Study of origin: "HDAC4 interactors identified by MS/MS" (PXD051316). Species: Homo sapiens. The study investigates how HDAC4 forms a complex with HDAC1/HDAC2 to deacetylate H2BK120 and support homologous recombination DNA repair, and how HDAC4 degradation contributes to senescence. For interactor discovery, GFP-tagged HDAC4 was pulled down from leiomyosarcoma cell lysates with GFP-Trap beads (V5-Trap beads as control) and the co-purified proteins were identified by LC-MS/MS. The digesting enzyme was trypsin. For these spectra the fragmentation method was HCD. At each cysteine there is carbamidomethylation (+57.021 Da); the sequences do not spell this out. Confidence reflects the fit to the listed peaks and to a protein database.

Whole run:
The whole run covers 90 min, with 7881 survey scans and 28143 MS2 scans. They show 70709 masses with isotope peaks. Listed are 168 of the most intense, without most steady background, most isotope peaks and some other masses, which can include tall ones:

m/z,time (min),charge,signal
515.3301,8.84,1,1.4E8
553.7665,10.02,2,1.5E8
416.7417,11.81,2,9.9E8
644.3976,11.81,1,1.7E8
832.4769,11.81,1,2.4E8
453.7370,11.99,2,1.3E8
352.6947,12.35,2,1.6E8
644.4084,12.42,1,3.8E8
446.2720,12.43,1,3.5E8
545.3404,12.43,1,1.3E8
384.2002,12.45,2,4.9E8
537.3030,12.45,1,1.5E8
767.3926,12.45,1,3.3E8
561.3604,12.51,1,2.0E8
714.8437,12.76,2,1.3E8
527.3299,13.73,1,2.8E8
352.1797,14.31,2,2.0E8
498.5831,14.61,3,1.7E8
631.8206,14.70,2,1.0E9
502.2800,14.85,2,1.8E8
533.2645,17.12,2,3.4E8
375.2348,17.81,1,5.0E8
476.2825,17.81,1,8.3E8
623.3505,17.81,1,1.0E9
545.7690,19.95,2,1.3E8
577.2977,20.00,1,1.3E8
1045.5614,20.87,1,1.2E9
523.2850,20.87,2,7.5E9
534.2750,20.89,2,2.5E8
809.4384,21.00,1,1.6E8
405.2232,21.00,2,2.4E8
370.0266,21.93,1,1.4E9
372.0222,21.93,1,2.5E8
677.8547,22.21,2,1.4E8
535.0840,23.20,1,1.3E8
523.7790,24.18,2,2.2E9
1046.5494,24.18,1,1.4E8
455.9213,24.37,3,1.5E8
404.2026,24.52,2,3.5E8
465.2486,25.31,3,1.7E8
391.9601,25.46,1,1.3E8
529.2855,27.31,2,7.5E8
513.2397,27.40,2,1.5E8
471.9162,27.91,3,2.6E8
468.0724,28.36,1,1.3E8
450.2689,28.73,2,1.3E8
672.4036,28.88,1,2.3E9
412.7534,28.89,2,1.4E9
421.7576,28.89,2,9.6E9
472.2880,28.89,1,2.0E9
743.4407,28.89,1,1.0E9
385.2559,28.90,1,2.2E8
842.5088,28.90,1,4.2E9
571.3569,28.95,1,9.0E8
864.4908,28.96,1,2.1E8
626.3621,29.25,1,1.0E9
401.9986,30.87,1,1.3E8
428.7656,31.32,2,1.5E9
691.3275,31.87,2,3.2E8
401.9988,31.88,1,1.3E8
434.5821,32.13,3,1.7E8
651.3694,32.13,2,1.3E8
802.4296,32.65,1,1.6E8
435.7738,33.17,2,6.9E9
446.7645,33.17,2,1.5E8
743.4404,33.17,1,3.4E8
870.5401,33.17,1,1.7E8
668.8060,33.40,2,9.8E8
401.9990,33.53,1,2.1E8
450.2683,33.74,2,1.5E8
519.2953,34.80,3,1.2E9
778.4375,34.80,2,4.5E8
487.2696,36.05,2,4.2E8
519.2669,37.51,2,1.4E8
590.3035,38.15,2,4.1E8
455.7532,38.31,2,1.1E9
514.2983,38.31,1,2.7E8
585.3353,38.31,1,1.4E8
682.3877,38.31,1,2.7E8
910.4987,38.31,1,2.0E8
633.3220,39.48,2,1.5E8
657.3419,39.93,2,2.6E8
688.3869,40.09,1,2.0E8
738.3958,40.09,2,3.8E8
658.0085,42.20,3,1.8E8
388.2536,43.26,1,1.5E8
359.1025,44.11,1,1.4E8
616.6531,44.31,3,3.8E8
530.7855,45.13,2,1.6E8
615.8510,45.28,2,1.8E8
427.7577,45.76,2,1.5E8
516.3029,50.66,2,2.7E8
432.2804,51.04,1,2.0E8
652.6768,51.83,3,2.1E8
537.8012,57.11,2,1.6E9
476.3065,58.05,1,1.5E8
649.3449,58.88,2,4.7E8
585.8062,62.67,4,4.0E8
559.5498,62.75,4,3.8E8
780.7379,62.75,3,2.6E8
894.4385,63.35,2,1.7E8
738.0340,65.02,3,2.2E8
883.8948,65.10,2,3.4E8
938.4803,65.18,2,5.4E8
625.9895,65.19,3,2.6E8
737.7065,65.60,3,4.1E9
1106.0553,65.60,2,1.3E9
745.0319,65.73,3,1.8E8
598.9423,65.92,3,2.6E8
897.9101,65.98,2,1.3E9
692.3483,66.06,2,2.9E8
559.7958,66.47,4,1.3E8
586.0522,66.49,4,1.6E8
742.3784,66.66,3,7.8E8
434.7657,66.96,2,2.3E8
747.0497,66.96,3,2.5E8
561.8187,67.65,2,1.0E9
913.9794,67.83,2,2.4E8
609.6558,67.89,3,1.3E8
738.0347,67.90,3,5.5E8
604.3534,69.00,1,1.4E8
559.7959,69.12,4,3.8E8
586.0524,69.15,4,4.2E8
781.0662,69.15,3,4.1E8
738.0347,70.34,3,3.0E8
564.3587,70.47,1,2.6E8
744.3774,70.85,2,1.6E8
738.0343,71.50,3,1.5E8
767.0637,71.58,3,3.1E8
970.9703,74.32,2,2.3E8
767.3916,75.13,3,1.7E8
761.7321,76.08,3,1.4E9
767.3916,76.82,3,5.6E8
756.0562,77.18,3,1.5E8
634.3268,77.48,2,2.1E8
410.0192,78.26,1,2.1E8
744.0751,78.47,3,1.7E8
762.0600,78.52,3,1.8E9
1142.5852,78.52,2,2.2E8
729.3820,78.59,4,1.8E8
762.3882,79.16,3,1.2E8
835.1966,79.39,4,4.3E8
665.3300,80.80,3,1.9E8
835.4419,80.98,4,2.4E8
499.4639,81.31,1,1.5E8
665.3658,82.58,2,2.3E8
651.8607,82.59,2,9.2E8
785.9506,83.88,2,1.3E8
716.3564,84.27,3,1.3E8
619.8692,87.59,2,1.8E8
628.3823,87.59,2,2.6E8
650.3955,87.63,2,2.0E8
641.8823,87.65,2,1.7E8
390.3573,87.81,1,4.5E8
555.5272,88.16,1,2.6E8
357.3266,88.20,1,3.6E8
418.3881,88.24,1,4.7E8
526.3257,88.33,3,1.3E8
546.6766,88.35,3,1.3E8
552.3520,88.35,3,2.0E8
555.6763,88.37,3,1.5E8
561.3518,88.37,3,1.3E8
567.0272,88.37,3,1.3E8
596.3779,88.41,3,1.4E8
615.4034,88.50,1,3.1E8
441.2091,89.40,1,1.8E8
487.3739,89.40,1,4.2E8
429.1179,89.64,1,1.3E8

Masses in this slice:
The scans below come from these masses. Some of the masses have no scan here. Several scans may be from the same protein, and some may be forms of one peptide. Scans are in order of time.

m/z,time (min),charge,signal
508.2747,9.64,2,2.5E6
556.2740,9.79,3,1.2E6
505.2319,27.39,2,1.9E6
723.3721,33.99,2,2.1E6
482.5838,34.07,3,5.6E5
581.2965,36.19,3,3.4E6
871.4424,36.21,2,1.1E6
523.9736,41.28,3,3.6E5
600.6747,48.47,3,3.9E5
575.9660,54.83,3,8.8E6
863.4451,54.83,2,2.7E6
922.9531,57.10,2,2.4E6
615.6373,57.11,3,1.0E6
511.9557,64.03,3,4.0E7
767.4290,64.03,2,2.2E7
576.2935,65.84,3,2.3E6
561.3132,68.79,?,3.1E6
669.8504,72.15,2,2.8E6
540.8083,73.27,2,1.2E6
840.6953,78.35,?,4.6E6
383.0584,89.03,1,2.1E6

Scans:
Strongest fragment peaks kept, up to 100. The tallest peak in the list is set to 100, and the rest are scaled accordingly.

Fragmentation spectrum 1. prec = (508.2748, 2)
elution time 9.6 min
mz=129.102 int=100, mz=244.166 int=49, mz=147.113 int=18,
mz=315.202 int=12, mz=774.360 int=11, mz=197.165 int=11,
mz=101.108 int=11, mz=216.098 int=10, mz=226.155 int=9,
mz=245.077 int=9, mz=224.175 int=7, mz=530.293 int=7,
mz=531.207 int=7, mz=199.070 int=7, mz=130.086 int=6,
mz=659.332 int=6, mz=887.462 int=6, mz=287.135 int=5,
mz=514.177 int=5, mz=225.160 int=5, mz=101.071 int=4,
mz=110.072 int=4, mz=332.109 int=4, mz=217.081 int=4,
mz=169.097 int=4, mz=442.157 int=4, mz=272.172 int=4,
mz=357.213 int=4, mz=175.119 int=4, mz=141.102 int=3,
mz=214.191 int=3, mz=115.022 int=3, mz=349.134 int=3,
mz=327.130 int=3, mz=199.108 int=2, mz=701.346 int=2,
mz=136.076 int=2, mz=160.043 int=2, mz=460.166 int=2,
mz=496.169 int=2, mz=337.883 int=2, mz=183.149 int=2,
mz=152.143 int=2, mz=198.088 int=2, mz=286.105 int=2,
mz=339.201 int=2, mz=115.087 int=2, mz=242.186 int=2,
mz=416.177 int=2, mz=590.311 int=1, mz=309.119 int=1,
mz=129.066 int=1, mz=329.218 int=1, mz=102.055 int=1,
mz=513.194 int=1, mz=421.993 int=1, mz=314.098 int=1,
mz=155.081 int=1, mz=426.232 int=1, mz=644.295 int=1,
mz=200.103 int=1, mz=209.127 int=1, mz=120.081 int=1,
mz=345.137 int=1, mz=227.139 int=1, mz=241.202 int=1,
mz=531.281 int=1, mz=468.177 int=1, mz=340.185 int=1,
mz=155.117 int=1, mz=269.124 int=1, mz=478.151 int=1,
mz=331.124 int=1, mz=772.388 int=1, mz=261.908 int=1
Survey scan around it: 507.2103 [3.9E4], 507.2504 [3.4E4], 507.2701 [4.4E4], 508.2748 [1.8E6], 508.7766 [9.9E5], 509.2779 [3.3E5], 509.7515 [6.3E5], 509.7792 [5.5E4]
Peptide call: KGAEEEKPK (probable)
Source protein: ATP-dependent DNA helicase DDX11 (DDX11, Q96FC9) (or a close relative)
Peak annotations: 147.113 y1 +K, 244.166 y2 +P, 887.462 y8, 644.295 b6, 772.388 b7 +K, 129.102 y1-H2O, 130.086 y1-NH3, 226.155 y2-H2O, 227.139 y2-NH3, 169.097 b2-NH3, 101.108 a1, 102.055 imm E

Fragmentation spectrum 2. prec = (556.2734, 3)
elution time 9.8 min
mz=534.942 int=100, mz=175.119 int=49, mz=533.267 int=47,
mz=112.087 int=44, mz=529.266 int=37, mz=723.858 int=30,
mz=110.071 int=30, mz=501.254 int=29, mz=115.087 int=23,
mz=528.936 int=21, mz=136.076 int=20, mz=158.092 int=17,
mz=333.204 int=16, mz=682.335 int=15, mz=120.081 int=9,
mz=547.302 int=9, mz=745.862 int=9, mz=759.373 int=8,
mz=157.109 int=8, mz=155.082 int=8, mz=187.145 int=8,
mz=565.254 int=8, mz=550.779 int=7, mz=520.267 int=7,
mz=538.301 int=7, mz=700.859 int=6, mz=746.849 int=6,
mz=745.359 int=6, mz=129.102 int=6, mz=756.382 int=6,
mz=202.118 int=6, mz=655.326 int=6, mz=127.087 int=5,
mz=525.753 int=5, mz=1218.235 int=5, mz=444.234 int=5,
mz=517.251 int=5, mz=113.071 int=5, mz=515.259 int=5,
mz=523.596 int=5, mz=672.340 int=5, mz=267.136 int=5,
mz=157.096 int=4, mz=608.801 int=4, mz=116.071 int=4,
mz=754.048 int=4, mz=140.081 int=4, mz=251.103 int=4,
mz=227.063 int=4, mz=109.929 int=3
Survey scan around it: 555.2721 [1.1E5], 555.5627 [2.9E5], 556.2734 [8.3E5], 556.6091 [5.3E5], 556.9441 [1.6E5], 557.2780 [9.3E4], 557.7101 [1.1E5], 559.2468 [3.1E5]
Peptide call: RM[Oxidation]FGGPGTASRPSSSR (probable)
Source protein: Vimentin (VIM, P08670)
Peak annotations: 175.119 y1 +R, 533.267 y5, 267.136 y5(2+), 608.801 y13(2+), 682.335 y14(2+) +F, 565.254 b5, 746.849 b15(2+), 157.109 y1-H2O, 158.092 y1-NH3, 515.259 y5-H2O, 672.340 y6-NH3, 759.373 y7-NH3, 444.234 b4-CH4SO, 501.254 b5-CH4SO, 655.326 b7-CH4SO, 534.942 p-CH4SO(3+), 112.087 imm R-NH3, 120.081 imm F

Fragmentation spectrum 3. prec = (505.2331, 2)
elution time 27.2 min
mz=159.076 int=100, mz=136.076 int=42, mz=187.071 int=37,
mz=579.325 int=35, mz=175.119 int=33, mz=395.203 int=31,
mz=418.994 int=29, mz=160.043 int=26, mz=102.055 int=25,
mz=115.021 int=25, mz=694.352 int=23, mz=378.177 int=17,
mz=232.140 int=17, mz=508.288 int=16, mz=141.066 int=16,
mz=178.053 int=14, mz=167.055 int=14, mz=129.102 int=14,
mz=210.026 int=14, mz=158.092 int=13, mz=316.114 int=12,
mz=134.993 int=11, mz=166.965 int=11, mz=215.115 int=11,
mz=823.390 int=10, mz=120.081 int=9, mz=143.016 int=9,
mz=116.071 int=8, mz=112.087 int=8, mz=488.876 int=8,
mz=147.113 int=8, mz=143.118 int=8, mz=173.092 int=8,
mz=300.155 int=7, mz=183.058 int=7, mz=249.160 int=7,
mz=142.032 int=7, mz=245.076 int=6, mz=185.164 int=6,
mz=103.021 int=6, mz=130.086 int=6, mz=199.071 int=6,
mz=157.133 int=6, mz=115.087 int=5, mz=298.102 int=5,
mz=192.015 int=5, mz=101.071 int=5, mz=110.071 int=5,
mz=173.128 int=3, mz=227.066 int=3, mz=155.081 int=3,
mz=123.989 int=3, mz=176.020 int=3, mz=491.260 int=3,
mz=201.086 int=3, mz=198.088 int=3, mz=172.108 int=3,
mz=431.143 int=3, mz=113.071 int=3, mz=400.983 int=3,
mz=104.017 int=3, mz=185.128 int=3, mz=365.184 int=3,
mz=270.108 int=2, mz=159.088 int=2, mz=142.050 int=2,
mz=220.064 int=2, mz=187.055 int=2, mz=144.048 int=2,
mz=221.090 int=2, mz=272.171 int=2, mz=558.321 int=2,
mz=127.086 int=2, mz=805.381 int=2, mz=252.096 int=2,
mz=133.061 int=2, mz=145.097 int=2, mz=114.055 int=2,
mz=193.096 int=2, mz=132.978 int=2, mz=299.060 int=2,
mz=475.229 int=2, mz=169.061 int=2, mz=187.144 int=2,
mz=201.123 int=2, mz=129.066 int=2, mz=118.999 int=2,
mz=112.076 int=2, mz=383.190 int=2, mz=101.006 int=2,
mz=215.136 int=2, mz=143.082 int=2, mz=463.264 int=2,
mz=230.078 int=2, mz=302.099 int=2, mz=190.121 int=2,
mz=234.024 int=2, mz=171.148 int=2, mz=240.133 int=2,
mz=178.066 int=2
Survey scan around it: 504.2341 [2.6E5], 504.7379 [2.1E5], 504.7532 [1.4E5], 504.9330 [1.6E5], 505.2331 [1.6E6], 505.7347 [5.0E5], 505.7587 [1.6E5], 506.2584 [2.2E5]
Peptide call: DAEDAIYGR (secure)
Source protein: Serine/arginine-rich splicing factor 9 (SRSF9, Q13242)
Peak annotations: 175.119 y1 +R, 232.140 y2 +G, 395.203 y3 +Y, 508.288 y4 +I, 579.325 y5 +A, 694.352 y6 +D, 823.390 y7 +E, 187.071 b2 +DA, 316.114 b3 +E, 431.143 b4 +D, 158.092 y1-NH3, 215.115 y2-NH3, 378.177 y3-NH3, 491.260 y4-NH3, 805.381 y7-H2O, 169.061 b2-H2O, 298.102 b3-H2O, 159.076 a2, 157.133 int AI-CO, 173.092 int AE-CO, 185.128 int AI, 193.096 int YG-CO, 201.086 int AE, 221.090 int YG, 227.066 int ED-H2O, 245.076 int ED, 300.155 int DAI, 102.055 imm E, 112.087 imm R-NH3, 136.076 imm Y

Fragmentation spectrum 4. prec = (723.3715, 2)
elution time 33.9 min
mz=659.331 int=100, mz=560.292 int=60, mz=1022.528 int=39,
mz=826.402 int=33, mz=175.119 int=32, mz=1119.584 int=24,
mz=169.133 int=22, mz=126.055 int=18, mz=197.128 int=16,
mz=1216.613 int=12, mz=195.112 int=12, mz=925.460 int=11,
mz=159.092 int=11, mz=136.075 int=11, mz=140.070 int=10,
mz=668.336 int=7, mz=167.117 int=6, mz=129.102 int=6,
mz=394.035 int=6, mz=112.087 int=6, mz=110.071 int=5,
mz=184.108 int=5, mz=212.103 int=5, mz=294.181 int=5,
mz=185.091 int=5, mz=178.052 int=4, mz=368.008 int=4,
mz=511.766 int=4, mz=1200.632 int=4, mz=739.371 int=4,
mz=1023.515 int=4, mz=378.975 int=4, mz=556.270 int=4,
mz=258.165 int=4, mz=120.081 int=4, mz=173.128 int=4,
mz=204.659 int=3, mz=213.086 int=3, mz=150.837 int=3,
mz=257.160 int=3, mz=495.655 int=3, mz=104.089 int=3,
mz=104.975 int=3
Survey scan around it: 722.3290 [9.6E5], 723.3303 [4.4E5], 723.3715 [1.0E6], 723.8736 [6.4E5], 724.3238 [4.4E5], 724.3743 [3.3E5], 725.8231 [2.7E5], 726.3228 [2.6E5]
Peptide call: QTPPPVSATSGTFR (secure)
Source protein: Homeobox-containing protein 1 (HMBOX1, Q6NT76)
Peak annotations: 175.119 y1 +R, 668.336 y6, 739.371 y7 +A, 826.402 y8 +S, 925.460 y9 +V, 1022.528 y10 +P, 511.766 y10(2+), 1119.584 y11 +P, 560.292 y11(2+), 1216.613 y12 +P, 659.331 y13(2+) +T, 1023.515 b11, 212.103 b2-H2O, 213.086 b2-NH3, 167.117 int PP-CO, 169.133 int PV-CO, 195.112 int PP, 197.128 int PV, 294.181 int PPV, 112.087 imm R-NH3, 120.081 imm F

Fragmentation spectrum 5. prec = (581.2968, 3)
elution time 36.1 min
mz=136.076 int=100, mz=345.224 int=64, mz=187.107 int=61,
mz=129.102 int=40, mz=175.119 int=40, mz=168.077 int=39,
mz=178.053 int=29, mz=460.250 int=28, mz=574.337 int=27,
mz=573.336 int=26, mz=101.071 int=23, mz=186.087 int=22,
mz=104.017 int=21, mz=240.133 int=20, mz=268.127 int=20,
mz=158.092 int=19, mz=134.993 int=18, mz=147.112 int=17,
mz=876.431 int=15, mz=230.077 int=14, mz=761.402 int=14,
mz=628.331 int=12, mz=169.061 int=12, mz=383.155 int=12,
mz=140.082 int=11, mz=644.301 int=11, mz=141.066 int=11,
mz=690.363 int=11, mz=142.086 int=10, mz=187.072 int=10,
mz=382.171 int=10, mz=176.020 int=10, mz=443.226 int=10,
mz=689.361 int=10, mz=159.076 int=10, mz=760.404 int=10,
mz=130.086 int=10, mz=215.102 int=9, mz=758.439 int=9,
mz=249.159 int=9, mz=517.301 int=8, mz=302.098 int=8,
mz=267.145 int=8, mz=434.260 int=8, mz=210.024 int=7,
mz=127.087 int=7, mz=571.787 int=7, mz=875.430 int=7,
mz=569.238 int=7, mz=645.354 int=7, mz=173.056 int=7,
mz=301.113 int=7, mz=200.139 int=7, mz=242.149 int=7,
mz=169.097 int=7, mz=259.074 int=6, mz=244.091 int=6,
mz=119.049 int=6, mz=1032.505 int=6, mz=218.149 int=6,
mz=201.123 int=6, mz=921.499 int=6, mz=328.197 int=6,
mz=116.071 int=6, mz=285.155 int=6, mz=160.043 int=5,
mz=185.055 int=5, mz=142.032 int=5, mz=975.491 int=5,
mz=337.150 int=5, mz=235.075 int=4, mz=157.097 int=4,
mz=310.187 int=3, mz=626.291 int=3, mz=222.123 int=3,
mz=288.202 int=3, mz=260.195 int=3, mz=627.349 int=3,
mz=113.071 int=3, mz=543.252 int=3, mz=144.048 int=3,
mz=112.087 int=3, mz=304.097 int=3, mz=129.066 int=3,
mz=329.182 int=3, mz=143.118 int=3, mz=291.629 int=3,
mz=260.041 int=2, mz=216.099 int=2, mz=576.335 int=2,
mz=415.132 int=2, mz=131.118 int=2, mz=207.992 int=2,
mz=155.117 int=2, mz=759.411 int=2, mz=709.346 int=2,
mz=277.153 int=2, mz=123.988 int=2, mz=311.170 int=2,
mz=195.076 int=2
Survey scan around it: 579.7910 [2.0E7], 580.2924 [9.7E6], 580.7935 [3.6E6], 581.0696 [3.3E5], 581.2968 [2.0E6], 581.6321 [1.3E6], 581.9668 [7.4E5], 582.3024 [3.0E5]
Peptide call: DNAKNTLYLQM[Oxidation]SSLK (secure)
Peak annotations: 147.112 y1 +K, 260.195 y2 +L, 434.260 y4 +SS, 709.346 y6 +QM[Oxidation], 230.077 b2 +DN, 301.113 b3 +A, 543.252 b5 +KN, 644.301 b6 +T, 129.102 y1-H2O, 130.086 y1-NH3, 517.301 y5-CH4SO, 645.354 y6-CH4SO, 758.439 y7-CH4SO, 921.499 y8-CH4SO, 626.291 b6-H2O, 101.071 imm Q, 136.076 imm Y

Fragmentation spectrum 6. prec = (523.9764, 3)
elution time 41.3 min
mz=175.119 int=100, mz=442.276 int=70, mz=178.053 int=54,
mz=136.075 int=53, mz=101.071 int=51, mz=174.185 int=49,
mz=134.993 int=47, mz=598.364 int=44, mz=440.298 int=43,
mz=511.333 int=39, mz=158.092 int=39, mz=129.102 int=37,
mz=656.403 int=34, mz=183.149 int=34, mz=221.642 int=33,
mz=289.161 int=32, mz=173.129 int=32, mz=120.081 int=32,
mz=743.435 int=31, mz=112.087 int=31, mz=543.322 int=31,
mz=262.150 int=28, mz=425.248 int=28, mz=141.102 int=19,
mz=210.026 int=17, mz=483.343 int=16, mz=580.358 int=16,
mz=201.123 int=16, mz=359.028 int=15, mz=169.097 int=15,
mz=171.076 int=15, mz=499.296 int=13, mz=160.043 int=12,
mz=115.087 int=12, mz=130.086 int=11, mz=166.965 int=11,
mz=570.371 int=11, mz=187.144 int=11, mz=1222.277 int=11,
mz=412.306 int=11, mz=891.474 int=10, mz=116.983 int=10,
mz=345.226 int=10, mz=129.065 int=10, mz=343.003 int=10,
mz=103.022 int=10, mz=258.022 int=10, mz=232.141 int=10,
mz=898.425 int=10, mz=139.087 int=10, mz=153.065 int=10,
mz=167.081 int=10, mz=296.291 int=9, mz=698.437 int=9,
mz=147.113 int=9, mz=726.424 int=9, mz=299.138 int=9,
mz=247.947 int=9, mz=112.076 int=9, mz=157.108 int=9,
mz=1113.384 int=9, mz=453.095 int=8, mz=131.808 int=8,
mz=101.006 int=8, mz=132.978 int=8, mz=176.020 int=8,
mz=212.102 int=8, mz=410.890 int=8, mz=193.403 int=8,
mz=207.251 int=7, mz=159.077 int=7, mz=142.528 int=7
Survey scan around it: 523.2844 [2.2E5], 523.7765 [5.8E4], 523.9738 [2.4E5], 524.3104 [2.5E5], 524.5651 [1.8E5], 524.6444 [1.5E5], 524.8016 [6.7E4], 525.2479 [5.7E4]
Peptide call: RAVLASQTSLTPLGR (secure)
Source protein: Syntaxin-binding protein 4 (STXBP4, Q6ZWJ1)
Peak annotations: 175.119 y1 +R, 232.141 y2 +G, 345.226 y3 +L, 442.276 y4 +P, 221.642 y4(2+), 543.322 y5 +T, 656.403 y6 +L, 743.435 y7 +S, 440.298 b4, 511.333 b5 +A, 598.364 b6 +S, 726.424 b7 +Q, 157.108 y1-H2O, 158.092 y1-NH3, 425.248 y4-NH3, 580.358 b6-H2O, 483.343 a5, 570.371 a6, 101.071 imm Q, 112.087 imm R-NH3

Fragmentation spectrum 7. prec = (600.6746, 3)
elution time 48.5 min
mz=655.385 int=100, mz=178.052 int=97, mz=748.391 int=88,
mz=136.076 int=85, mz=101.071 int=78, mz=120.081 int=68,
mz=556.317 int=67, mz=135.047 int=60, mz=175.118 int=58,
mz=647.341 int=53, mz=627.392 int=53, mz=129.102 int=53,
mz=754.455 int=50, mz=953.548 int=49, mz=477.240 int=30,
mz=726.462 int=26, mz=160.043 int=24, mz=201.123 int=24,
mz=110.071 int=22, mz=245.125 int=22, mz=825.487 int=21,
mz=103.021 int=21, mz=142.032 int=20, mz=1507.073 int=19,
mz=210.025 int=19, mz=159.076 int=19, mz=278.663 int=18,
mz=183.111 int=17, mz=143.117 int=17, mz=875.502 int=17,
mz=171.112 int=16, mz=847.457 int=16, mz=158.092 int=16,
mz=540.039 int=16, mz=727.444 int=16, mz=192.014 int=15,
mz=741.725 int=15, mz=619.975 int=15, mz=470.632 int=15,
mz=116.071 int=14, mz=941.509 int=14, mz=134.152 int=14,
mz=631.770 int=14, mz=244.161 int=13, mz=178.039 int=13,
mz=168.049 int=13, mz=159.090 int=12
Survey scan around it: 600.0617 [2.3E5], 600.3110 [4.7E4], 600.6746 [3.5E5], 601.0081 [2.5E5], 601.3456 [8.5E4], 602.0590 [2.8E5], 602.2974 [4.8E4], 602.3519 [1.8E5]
Peptide call: RISQAVVAQVTGISQSR (secure)
Source protein: Homeobox-containing protein 1 (HMBOX1, Q6NT76)
Peak annotations: 175.118 y1 +R, 477.240 y4 +SQS, 647.341 y6 +GI, 748.391 y7 +T, 847.457 y8 +V, 556.317 b5, 278.663 b5(2+), 655.385 b6 +V, 754.455 b7 +V, 825.487 b8 +A, 953.548 b9 +Q, 158.092 y1-NH3, 245.125 y2-NH3, 627.392 a6, 726.462 a7, 101.071 imm Q

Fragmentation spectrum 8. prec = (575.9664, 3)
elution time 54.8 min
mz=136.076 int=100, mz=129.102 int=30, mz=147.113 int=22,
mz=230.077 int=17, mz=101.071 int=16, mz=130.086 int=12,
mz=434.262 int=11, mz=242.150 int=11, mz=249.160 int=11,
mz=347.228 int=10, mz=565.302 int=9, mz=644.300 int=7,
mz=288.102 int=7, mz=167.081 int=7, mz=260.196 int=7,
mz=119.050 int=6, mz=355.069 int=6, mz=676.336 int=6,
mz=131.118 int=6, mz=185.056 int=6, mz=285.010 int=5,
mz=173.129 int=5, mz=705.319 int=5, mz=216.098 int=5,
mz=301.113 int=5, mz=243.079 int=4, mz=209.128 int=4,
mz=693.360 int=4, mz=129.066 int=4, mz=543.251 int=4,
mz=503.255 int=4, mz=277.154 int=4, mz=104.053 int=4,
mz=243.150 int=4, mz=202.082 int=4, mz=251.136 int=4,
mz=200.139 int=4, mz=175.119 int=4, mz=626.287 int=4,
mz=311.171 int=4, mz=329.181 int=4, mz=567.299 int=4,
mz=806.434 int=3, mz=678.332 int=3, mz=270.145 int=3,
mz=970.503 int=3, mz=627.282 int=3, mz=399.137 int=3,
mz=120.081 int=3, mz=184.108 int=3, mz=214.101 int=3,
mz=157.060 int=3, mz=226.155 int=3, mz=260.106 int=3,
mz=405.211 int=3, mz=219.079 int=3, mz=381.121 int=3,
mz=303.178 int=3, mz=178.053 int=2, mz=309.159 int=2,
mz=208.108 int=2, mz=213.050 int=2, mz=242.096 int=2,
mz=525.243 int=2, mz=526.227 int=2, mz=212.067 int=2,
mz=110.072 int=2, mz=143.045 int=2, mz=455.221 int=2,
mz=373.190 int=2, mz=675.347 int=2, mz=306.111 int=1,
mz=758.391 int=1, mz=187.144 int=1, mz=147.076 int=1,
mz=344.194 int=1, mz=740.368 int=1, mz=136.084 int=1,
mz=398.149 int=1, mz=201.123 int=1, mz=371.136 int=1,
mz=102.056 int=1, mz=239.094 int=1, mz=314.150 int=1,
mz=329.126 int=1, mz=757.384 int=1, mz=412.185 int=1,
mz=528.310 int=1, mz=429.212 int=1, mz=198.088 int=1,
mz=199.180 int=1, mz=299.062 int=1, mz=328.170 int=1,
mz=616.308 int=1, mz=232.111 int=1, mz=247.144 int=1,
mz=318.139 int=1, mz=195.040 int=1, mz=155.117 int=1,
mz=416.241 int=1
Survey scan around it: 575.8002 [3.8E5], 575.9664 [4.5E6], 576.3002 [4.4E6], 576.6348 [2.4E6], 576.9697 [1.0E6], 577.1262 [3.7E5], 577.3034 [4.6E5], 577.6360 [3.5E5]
Against scan 5, the neutral mass is about 15.99 Da lighter. Shared peaks include that scan's b2, b3, b5, b6, y1, y2 and y4. Shifted by that mass: that scan's y6 to 693.360.
Peptide call: DNAKNTLYLQMSSLK (secure)
Peak annotations: 147.113 y1 +K, 260.196 y2 +L, 347.228 y3 +S, 434.262 y4 +S, 565.302 y5 +M, 693.360 y6 +Q, 230.077 b2 +DN, 301.113 b3 +A, 429.212 b4 +K, 543.251 b5 +N, 644.300 b6 +T, 757.384 b7 +L, 129.102 y1-H2O, 130.086 y1-NH3, 675.347 y6-H2O, 676.336 y6-NH3, 212.067 b2-H2O, 213.050 b2-NH3, 412.185 b4-NH3, 525.243 b5-H2O, 526.227 b5-NH3, 626.287 b6-H2O, 202.082 a2, 616.308 a6, 173.129 int SL-CO, 198.088 int NT-H2O, 200.139 int AK, 201.123 int SL, 216.098 int NT, 219.079 int MS, 232.111 int QM-CO, 242.150 int LQ, 249.160 int LY-CO, 260.106 int QM, 277.154 int LY, 288.102 int MSS-H2O, 306.111 int MSS, 311.171 int NTL-H2O, 329.181 int NTL, 344.194 int KNT, 373.190 int LQM, 405.211 int YLQ, 101.071 imm Q, 104.053 imm M, 136.076 imm Y

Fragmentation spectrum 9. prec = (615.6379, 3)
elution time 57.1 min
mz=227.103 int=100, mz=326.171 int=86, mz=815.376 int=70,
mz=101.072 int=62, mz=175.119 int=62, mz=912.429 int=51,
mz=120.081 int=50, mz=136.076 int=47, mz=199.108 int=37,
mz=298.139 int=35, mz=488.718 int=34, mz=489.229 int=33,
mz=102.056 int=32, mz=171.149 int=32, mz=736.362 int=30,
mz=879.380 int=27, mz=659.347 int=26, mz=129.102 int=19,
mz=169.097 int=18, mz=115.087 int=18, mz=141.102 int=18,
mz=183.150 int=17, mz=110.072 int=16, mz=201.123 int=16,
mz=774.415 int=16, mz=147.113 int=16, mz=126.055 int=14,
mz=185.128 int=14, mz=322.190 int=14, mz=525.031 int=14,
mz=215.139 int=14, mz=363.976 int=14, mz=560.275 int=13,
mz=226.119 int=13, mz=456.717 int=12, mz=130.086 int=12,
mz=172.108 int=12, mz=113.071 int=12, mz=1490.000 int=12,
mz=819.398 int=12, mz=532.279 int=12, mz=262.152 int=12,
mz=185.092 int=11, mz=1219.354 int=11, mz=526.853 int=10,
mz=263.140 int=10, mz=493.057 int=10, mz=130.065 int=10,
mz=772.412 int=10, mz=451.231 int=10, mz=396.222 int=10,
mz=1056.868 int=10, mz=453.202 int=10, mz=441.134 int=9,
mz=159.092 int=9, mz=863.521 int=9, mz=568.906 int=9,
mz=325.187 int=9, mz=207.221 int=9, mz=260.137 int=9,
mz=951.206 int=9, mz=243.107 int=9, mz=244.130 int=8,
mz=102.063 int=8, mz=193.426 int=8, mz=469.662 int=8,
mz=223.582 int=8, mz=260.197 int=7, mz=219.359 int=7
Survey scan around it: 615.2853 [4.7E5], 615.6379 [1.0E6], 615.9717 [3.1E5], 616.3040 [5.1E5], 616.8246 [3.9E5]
Peptide call: APQ[Deamidated]VYVLPPPEEEM[Oxidation]TK (secure)
Peak annotations: 147.113 y1 +K, 879.380 y7, 488.718 y8(2+) +P, 169.097 b2 +AP, 298.139 b3 +Q[Deamidated], 560.275 b5 +VY, 659.347 b6 +V, 772.412 b7 +L, 129.102 y1-H2O, 130.086 y1-NH3, 815.376 y7-CH4SO, 912.429 y8-CH4SO, 456.717 y8-CH4SO(2+), 141.102 a2, 532.279 a5, 102.056 imm E, 136.076 imm Y

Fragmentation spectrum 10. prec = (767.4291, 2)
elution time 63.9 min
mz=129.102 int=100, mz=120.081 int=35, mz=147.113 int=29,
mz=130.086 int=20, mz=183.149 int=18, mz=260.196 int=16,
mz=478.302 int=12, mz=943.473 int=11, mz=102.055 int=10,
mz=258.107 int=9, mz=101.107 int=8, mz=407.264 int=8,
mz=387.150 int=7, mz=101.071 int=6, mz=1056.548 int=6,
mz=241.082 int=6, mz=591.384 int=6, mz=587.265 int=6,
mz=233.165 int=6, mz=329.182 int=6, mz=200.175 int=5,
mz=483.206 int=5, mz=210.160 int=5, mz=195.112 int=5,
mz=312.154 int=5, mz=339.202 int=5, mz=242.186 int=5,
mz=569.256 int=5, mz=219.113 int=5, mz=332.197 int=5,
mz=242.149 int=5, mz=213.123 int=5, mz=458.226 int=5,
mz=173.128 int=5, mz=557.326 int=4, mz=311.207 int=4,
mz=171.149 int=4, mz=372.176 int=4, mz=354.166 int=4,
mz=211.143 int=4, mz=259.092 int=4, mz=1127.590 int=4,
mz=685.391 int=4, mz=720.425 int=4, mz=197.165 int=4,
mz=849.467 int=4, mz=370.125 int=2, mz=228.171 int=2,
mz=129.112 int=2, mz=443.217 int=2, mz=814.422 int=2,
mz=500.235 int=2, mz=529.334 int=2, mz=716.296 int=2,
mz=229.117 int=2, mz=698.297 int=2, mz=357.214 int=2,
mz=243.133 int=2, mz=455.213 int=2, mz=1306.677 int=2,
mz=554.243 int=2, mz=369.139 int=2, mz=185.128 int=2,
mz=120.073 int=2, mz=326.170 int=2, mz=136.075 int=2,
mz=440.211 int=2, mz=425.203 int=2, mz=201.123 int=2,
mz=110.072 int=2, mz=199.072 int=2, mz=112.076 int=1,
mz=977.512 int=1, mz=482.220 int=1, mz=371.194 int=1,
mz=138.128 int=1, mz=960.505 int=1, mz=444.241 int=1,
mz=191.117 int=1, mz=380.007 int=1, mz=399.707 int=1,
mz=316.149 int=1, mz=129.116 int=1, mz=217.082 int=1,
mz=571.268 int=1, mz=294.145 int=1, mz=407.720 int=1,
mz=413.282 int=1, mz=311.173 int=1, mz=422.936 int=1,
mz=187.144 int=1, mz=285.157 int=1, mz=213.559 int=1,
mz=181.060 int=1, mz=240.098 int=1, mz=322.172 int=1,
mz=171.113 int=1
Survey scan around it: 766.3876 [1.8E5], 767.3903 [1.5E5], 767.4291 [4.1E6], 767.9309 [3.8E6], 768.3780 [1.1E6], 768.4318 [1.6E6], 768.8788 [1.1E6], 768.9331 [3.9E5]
Peptide call: KVESLQEEIAFLK (secure)
Source protein: Vimentin (VIM, P08670)
Peak annotations: 147.113 y1 +K, 260.196 y2 +L, 407.264 y3 +F, 478.302 y4 +A, 591.384 y5 +I, 720.425 y6 +E, 849.467 y7 +E, 977.512 y8 +Q, 1306.677 y11 +ESL, 228.171 b2 +KV, 357.214 b3 +E, 444.241 b4 +S, 557.326 b5 +L, 685.391 b6 +Q, 814.422 b7 +E, 407.720 b7(2+), 943.473 b8 +E, 1056.548 b9 +I, 1127.590 b10 +A, 129.102 y1-H2O, 130.086 y1-NH3, 242.186 y2-H2O, 960.505 y8-NH3, 210.160 b2-H2O, 211.143 b2-NH3, 339.202 b3-H2O, 101.107 a1, 200.175 a2, 529.334 a5, 311.173 int SLQ-H2O, 316.149 int VES, 329.182 int SLQ, 332.197 int IAF, 354.166 int EEI-H2O, 369.139 int QEE-H2O, 371.194 int LQE, 372.176 int EEI, 387.150 int QEE, 458.226 int ESLQ, 500.235 int LQEE, 101.071 imm Q, 102.055 imm E, 120.081 imm F

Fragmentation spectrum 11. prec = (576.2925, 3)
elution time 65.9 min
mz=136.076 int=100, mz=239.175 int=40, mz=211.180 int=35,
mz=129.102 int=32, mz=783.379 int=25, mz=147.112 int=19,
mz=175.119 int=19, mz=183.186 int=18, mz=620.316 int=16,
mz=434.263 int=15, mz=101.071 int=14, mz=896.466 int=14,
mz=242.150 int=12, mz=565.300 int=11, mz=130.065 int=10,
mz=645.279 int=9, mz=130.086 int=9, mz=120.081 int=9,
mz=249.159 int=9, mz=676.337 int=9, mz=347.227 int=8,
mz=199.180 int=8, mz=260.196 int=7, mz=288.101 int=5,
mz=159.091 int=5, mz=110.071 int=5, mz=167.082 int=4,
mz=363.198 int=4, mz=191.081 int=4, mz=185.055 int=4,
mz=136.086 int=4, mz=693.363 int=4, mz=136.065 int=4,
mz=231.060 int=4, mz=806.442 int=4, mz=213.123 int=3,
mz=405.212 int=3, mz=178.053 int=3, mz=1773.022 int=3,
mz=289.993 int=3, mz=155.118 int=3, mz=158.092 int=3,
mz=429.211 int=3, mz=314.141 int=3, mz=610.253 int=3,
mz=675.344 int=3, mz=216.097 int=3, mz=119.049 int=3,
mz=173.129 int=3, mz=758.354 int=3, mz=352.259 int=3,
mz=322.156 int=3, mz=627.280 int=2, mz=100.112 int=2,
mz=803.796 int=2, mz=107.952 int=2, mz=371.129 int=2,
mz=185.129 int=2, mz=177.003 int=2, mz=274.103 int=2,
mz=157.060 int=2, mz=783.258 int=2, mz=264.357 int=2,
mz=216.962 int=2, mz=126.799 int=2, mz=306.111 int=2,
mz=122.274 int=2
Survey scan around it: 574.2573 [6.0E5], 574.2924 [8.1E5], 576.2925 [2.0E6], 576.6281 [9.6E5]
Relative to scan 8, the neutral mass is about 0.98 Da heavier. Recurring here: scan 8's y1, y2, y3, y4, y5 and y6. Shifted by that mass: that scan's b2 to 231.060, b6 to 645.279.
Peptide call: DN[Deamidated]AKNTLYLQMSSLK (probable); DNAKN[Deamidated]TLYLQMSSLK (outside chance)
Peak annotations, assuming the first: 147.112 y1 +K, 260.196 y2 +L, 347.227 y3 +S, 434.263 y4 +S, 565.300 y5 +M, 693.363 y6 +Q, 806.442 y7 +L, 231.060 b2 +DN[Deamidated], 645.279 b6, 129.102 y1-H2O, 130.086 y1-NH3, 675.344 y6-H2O, 676.337 y6-NH3, 627.280 b6-H2O, 314.141 b6-H2O(2+), 274.103 a3, 288.101 int MSS-H2O, 306.111 int MSS, 405.212 int YLQ, 429.211 int N[Deamidated]AKN, 101.071 imm Q, 136.076 imm Y

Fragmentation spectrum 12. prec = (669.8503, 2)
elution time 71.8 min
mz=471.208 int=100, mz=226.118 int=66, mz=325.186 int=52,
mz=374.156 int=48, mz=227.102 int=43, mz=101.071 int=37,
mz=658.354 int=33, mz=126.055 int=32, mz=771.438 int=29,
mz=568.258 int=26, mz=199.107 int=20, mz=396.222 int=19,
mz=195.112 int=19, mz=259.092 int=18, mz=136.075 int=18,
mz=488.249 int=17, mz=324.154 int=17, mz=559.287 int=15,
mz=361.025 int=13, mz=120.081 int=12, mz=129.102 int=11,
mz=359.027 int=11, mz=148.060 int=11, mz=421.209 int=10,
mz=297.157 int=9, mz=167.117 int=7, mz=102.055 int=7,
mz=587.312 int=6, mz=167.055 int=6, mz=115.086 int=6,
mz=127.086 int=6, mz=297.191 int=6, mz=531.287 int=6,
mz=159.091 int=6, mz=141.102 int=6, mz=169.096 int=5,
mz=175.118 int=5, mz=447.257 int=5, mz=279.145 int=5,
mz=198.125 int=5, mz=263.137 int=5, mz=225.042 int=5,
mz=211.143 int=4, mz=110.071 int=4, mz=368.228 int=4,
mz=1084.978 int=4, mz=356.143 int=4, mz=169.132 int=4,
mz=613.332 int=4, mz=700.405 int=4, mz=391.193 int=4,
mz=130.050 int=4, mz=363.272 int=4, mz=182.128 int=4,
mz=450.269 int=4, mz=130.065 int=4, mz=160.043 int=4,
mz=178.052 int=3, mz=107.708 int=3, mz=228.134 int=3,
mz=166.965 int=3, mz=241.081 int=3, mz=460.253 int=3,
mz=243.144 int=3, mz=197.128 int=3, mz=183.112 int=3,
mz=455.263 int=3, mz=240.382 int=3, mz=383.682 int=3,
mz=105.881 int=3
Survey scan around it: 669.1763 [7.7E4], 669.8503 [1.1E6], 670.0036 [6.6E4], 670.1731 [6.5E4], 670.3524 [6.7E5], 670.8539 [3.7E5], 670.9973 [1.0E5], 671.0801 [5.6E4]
Peptide call: APQVYVLPPPEE (secure)
Peak annotations: 148.060 y1 +E, 374.156 y3 +PE, 471.208 y4 +P, 568.258 y5 +P, 169.096 b2 +AP, 297.157 b3 +Q, 396.222 b4 +V, 559.287 b5 +Y, 658.354 b6 +V, 771.438 b7 +L, 130.050 y1-H2O, 259.092 y2-H2O, 356.143 y3-H2O, 279.145 b3-H2O, 141.102 a2, 368.228 a4, 324.154 int PPE, 325.186 int PQV, 421.209 int PPPE, 488.249 int PQVY, 700.405 int PQVYVL, 101.071 imm Q, 102.055 imm E, 136.075 imm Y

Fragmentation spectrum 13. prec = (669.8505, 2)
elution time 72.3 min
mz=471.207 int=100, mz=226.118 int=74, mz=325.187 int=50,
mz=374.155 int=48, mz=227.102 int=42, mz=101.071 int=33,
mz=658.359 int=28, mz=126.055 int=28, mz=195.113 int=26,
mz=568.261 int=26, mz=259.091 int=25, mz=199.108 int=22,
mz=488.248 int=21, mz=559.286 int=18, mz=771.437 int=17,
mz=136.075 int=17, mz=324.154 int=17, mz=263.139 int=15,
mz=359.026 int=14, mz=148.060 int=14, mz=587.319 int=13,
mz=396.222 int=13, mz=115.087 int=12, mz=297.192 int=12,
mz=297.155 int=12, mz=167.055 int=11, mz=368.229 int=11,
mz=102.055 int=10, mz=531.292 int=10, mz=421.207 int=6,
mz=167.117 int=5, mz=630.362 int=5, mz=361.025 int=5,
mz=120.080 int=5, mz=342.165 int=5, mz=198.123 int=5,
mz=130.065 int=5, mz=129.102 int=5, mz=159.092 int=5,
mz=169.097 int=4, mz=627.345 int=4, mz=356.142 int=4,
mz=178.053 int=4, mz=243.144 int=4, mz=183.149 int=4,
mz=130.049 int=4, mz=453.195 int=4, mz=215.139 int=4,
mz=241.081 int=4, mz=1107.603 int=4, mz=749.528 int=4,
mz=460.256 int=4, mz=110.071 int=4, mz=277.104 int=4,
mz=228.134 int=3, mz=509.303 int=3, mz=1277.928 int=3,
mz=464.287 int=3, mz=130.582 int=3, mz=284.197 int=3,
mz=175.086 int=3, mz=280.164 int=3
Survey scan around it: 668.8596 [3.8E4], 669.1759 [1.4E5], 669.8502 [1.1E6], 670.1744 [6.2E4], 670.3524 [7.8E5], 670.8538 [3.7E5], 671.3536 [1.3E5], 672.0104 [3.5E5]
The same precursor as scan 12. Recurring here: scan 12's b4, b5, b6, b7, y1, y3, y4 and y5.
Peptide call: APQVYVLPPPEE (secure)
Peak annotations: 148.060 y1 +E, 277.104 y2 +E, 374.155 y3 +P, 471.207 y4 +P, 568.261 y5 +P, 169.097 b2 +AP, 297.155 b3 +Q, 396.222 b4 +V, 559.286 b5 +Y, 658.359 b6 +V, 771.437 b7 +L, 130.049 y1-H2O, 259.091 y2-H2O, 356.142 y3-H2O, 453.195 y4-H2O, 368.229 a4, 531.292 a5, 630.362 a6, 324.154 int PPE, 325.187 int PQV, 421.207 int PPPE, 488.248 int PQVY, 587.319 int PQVYV, 101.071 imm Q, 102.055 imm E, 136.075 imm Y

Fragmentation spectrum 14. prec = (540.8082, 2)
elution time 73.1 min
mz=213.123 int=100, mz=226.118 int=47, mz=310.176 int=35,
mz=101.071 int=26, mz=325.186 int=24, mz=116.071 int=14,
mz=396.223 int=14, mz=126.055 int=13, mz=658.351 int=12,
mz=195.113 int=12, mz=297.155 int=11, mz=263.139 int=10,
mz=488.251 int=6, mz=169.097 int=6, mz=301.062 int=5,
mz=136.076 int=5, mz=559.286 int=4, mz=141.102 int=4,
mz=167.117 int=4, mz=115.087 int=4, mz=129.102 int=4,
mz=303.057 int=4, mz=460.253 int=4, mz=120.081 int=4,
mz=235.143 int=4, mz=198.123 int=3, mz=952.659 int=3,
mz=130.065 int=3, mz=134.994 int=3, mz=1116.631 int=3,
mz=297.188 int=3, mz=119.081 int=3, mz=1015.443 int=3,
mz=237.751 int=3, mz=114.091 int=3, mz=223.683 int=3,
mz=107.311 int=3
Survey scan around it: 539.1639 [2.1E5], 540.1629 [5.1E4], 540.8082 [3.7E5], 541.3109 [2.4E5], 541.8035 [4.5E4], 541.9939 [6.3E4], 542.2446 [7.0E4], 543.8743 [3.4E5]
Compared with scan 12, the neutral mass is about 258.08 Da lighter. Recurring here: scan 12's b2, b3, b4, b5 and b6. Moved by the same mass: that scan's y3 to 116.071 (y1 here), y4 to 213.123 (y2 here), y5 to 310.176 (y3 here).
Peptide call: APQVYVLPPP (secure)
Peak annotations: 116.071 y1 +P, 213.123 y2 +P, 310.176 y3 +P, 169.097 b2 +AP, 297.155 b3 +Q, 396.223 b4 +V, 559.286 b5 +Y, 658.351 b6 +V, 195.113 y2-H2O, 141.102 a2, 198.123 int PQ-CO, 226.118 int PQ, 235.143 int VY-CO, 263.139 int VY, 325.186 int PQV, 488.251 int PQVY, 101.071 imm Q, 136.076 imm Y

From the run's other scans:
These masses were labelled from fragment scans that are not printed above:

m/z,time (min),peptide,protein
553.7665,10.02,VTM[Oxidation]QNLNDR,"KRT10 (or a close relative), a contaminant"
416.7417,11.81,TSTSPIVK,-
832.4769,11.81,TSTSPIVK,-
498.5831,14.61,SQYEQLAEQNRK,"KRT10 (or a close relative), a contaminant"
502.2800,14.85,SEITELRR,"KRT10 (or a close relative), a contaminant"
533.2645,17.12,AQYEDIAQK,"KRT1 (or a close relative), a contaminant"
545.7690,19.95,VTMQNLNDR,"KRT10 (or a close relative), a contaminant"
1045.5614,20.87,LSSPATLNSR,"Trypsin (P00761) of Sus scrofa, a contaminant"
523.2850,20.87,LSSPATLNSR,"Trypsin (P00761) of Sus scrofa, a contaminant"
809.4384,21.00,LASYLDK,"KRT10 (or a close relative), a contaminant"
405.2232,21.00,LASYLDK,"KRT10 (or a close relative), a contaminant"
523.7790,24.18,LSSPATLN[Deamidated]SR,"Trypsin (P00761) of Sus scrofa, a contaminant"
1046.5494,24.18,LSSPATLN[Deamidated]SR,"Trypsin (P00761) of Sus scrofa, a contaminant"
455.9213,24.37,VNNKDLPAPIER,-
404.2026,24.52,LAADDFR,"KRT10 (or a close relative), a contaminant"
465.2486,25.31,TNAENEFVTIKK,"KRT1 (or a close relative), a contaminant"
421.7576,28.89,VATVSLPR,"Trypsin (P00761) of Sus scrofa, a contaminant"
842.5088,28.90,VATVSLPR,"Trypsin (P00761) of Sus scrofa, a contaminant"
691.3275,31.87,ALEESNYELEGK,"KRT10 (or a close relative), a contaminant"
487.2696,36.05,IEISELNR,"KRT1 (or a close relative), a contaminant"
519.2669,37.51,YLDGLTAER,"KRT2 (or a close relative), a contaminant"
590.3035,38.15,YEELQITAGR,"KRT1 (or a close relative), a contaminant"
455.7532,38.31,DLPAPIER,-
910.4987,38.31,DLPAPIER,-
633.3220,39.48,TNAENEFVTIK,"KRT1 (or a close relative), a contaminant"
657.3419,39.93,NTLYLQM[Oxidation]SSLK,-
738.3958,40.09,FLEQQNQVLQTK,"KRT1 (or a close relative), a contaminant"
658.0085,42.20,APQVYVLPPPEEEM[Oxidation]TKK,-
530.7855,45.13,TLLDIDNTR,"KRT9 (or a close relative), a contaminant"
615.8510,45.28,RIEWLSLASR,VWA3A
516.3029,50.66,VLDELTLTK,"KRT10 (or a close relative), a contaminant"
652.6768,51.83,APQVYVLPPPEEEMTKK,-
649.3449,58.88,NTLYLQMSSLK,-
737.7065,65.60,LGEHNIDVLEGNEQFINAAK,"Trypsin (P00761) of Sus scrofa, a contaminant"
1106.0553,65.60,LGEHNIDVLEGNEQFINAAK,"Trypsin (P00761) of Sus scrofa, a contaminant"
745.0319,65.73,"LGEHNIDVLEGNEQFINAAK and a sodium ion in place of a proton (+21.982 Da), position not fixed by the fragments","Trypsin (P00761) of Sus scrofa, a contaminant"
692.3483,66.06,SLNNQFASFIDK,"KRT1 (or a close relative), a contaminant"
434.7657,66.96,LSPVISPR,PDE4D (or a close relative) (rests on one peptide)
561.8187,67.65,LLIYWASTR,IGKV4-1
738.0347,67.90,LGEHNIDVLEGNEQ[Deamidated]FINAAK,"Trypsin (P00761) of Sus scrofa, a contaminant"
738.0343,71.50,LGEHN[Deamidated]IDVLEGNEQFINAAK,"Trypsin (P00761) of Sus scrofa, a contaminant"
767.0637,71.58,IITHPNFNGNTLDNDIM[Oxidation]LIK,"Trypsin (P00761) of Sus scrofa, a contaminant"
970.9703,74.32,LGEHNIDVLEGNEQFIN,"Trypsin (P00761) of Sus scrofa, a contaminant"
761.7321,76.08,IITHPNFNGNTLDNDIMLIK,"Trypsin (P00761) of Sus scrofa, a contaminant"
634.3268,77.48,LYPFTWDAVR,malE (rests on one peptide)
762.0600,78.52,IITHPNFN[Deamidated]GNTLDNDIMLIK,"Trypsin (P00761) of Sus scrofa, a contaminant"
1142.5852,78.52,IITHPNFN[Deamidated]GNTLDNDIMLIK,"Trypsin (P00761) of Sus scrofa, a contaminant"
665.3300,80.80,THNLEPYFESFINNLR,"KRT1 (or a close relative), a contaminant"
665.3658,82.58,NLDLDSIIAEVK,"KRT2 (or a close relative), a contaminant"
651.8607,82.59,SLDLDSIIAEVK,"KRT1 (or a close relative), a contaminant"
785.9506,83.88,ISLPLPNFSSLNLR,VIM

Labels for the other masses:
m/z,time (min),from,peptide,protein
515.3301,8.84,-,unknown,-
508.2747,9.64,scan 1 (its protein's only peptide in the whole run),KGAEEEKPK,DDX11 (or a close relative) (rests on one peptide)
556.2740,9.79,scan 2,RM[Oxidation]FGGPGTASRPSSSR,VIM
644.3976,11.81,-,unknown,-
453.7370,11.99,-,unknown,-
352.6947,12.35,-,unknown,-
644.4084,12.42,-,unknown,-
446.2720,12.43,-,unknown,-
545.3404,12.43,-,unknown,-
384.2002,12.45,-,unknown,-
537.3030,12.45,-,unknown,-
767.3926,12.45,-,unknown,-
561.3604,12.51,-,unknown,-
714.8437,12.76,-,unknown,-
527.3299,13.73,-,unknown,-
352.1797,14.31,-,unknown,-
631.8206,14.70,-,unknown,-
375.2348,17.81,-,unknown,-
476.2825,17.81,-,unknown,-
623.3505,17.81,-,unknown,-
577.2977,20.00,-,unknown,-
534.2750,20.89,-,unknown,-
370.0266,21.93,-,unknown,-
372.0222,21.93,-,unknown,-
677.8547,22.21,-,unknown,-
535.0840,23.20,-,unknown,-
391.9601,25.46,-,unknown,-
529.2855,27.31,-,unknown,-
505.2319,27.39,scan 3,DAEDAIYGR,SRSF9
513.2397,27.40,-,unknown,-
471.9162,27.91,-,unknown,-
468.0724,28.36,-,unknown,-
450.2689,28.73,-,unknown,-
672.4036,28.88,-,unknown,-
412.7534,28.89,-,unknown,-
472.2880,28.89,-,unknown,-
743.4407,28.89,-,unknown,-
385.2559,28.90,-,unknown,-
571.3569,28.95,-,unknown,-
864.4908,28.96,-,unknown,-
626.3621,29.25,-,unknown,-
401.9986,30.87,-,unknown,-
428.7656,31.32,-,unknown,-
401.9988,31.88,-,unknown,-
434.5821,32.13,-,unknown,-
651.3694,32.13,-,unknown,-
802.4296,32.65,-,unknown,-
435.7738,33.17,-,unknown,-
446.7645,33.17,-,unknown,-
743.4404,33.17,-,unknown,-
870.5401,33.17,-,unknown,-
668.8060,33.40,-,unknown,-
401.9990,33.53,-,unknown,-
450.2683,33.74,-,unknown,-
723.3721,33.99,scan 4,QTPPPVSATSGTFR,HMBOX1
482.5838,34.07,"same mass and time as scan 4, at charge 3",QTPPPVSATSGTFR,HMBOX1
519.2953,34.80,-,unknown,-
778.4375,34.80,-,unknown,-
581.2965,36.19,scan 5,DNAKNTLYLQM[Oxidation]SSLK,-
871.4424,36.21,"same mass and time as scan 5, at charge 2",DNAKNTLYLQM[Oxidation]SSLK,-
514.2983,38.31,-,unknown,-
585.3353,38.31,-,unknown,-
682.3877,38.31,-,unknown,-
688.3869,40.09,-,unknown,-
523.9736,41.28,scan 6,RAVLASQTSLTPLGR,STXBP4
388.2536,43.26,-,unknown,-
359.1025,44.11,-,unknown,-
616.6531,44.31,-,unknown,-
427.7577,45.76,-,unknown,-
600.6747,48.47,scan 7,RISQAVVAQVTGISQSR,HMBOX1
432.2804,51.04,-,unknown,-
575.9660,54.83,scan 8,DNAKNTLYLQMSSLK,-
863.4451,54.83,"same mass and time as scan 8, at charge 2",DNAKNTLYLQMSSLK,-
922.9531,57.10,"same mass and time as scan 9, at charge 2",APQ[Deamidated]VYVLPPPEEEM[Oxidation]TK,-
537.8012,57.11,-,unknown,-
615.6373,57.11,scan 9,APQ[Deamidated]VYVLPPPEEEM[Oxidation]TK,-
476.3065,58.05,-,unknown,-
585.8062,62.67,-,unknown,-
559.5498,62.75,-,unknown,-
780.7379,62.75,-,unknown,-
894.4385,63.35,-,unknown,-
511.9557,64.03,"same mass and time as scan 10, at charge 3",KVESLQEEIAFLK,VIM
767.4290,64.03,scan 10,KVESLQEEIAFLK,VIM
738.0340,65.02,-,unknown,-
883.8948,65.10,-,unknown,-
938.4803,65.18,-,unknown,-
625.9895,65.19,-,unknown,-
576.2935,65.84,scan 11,DN[Deamidated]AKNTLYLQMSSLK (site uncertain),-
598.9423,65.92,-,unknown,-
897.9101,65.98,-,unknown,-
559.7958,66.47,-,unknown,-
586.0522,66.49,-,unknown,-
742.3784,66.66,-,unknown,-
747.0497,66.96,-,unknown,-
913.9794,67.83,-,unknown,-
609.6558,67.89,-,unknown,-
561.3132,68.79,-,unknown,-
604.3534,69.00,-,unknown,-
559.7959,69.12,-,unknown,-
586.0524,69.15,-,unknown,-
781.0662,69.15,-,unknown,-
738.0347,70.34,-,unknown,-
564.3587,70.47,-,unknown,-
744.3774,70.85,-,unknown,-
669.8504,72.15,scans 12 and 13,APQVYVLPPPEE,-
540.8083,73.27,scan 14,APQVYVLPPP,-
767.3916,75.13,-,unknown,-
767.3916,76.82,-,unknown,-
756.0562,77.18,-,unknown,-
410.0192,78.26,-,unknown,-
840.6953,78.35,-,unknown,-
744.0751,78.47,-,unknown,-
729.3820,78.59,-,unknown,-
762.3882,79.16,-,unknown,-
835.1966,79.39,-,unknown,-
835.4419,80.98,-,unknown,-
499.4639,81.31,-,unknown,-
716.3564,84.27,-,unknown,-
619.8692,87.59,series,"probably a PEG-type polymer or detergent, one of a series with steps of C2H4O",-
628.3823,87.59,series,"probably a PEG-type polymer or detergent, one of a series with steps of C2H4O",-
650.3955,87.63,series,"probably a PEG-type polymer or detergent, one of a series with steps of C2H4O",-
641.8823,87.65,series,"probably a PEG-type polymer or detergent, one of a series with steps of C2H4O",-
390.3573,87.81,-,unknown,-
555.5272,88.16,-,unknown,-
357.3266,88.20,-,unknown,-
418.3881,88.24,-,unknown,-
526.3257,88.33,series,"probably a PEG-type polymer or detergent, one of a series with steps of C2H4O",-
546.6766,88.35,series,"probably a PEG-type polymer or detergent, one of a series with steps of C2H4O",-
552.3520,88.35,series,"probably a PEG-type polymer or detergent, one of a series with steps of C2H4O",-
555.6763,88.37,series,"probably a PEG-type polymer or detergent, one of a series with steps of C2H4O",-
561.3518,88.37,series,"probably a PEG-type polymer or detergent, one of a series with steps of C2H4O",-
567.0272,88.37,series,"probably a PEG-type polymer or detergent, one of a series with steps of C2H4O",-
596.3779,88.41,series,"probably a PEG-type polymer or detergent, one of a series with steps of C2H4O",-
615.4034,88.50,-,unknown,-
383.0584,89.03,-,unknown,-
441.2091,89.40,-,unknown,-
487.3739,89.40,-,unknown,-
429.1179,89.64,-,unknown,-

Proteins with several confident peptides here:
- Scans 2 and 10: 2 peptides of Vimentin (VIM, P08670). These scans cover residues 13-28 and 223-235 of its 466 residues.
- Scans 4 and 7: 2 peptides of Homeobox-containing protein 1 (HMBOX1, Q6NT76). These scans cover residues 185-201 and 252-265 of its 420 residues.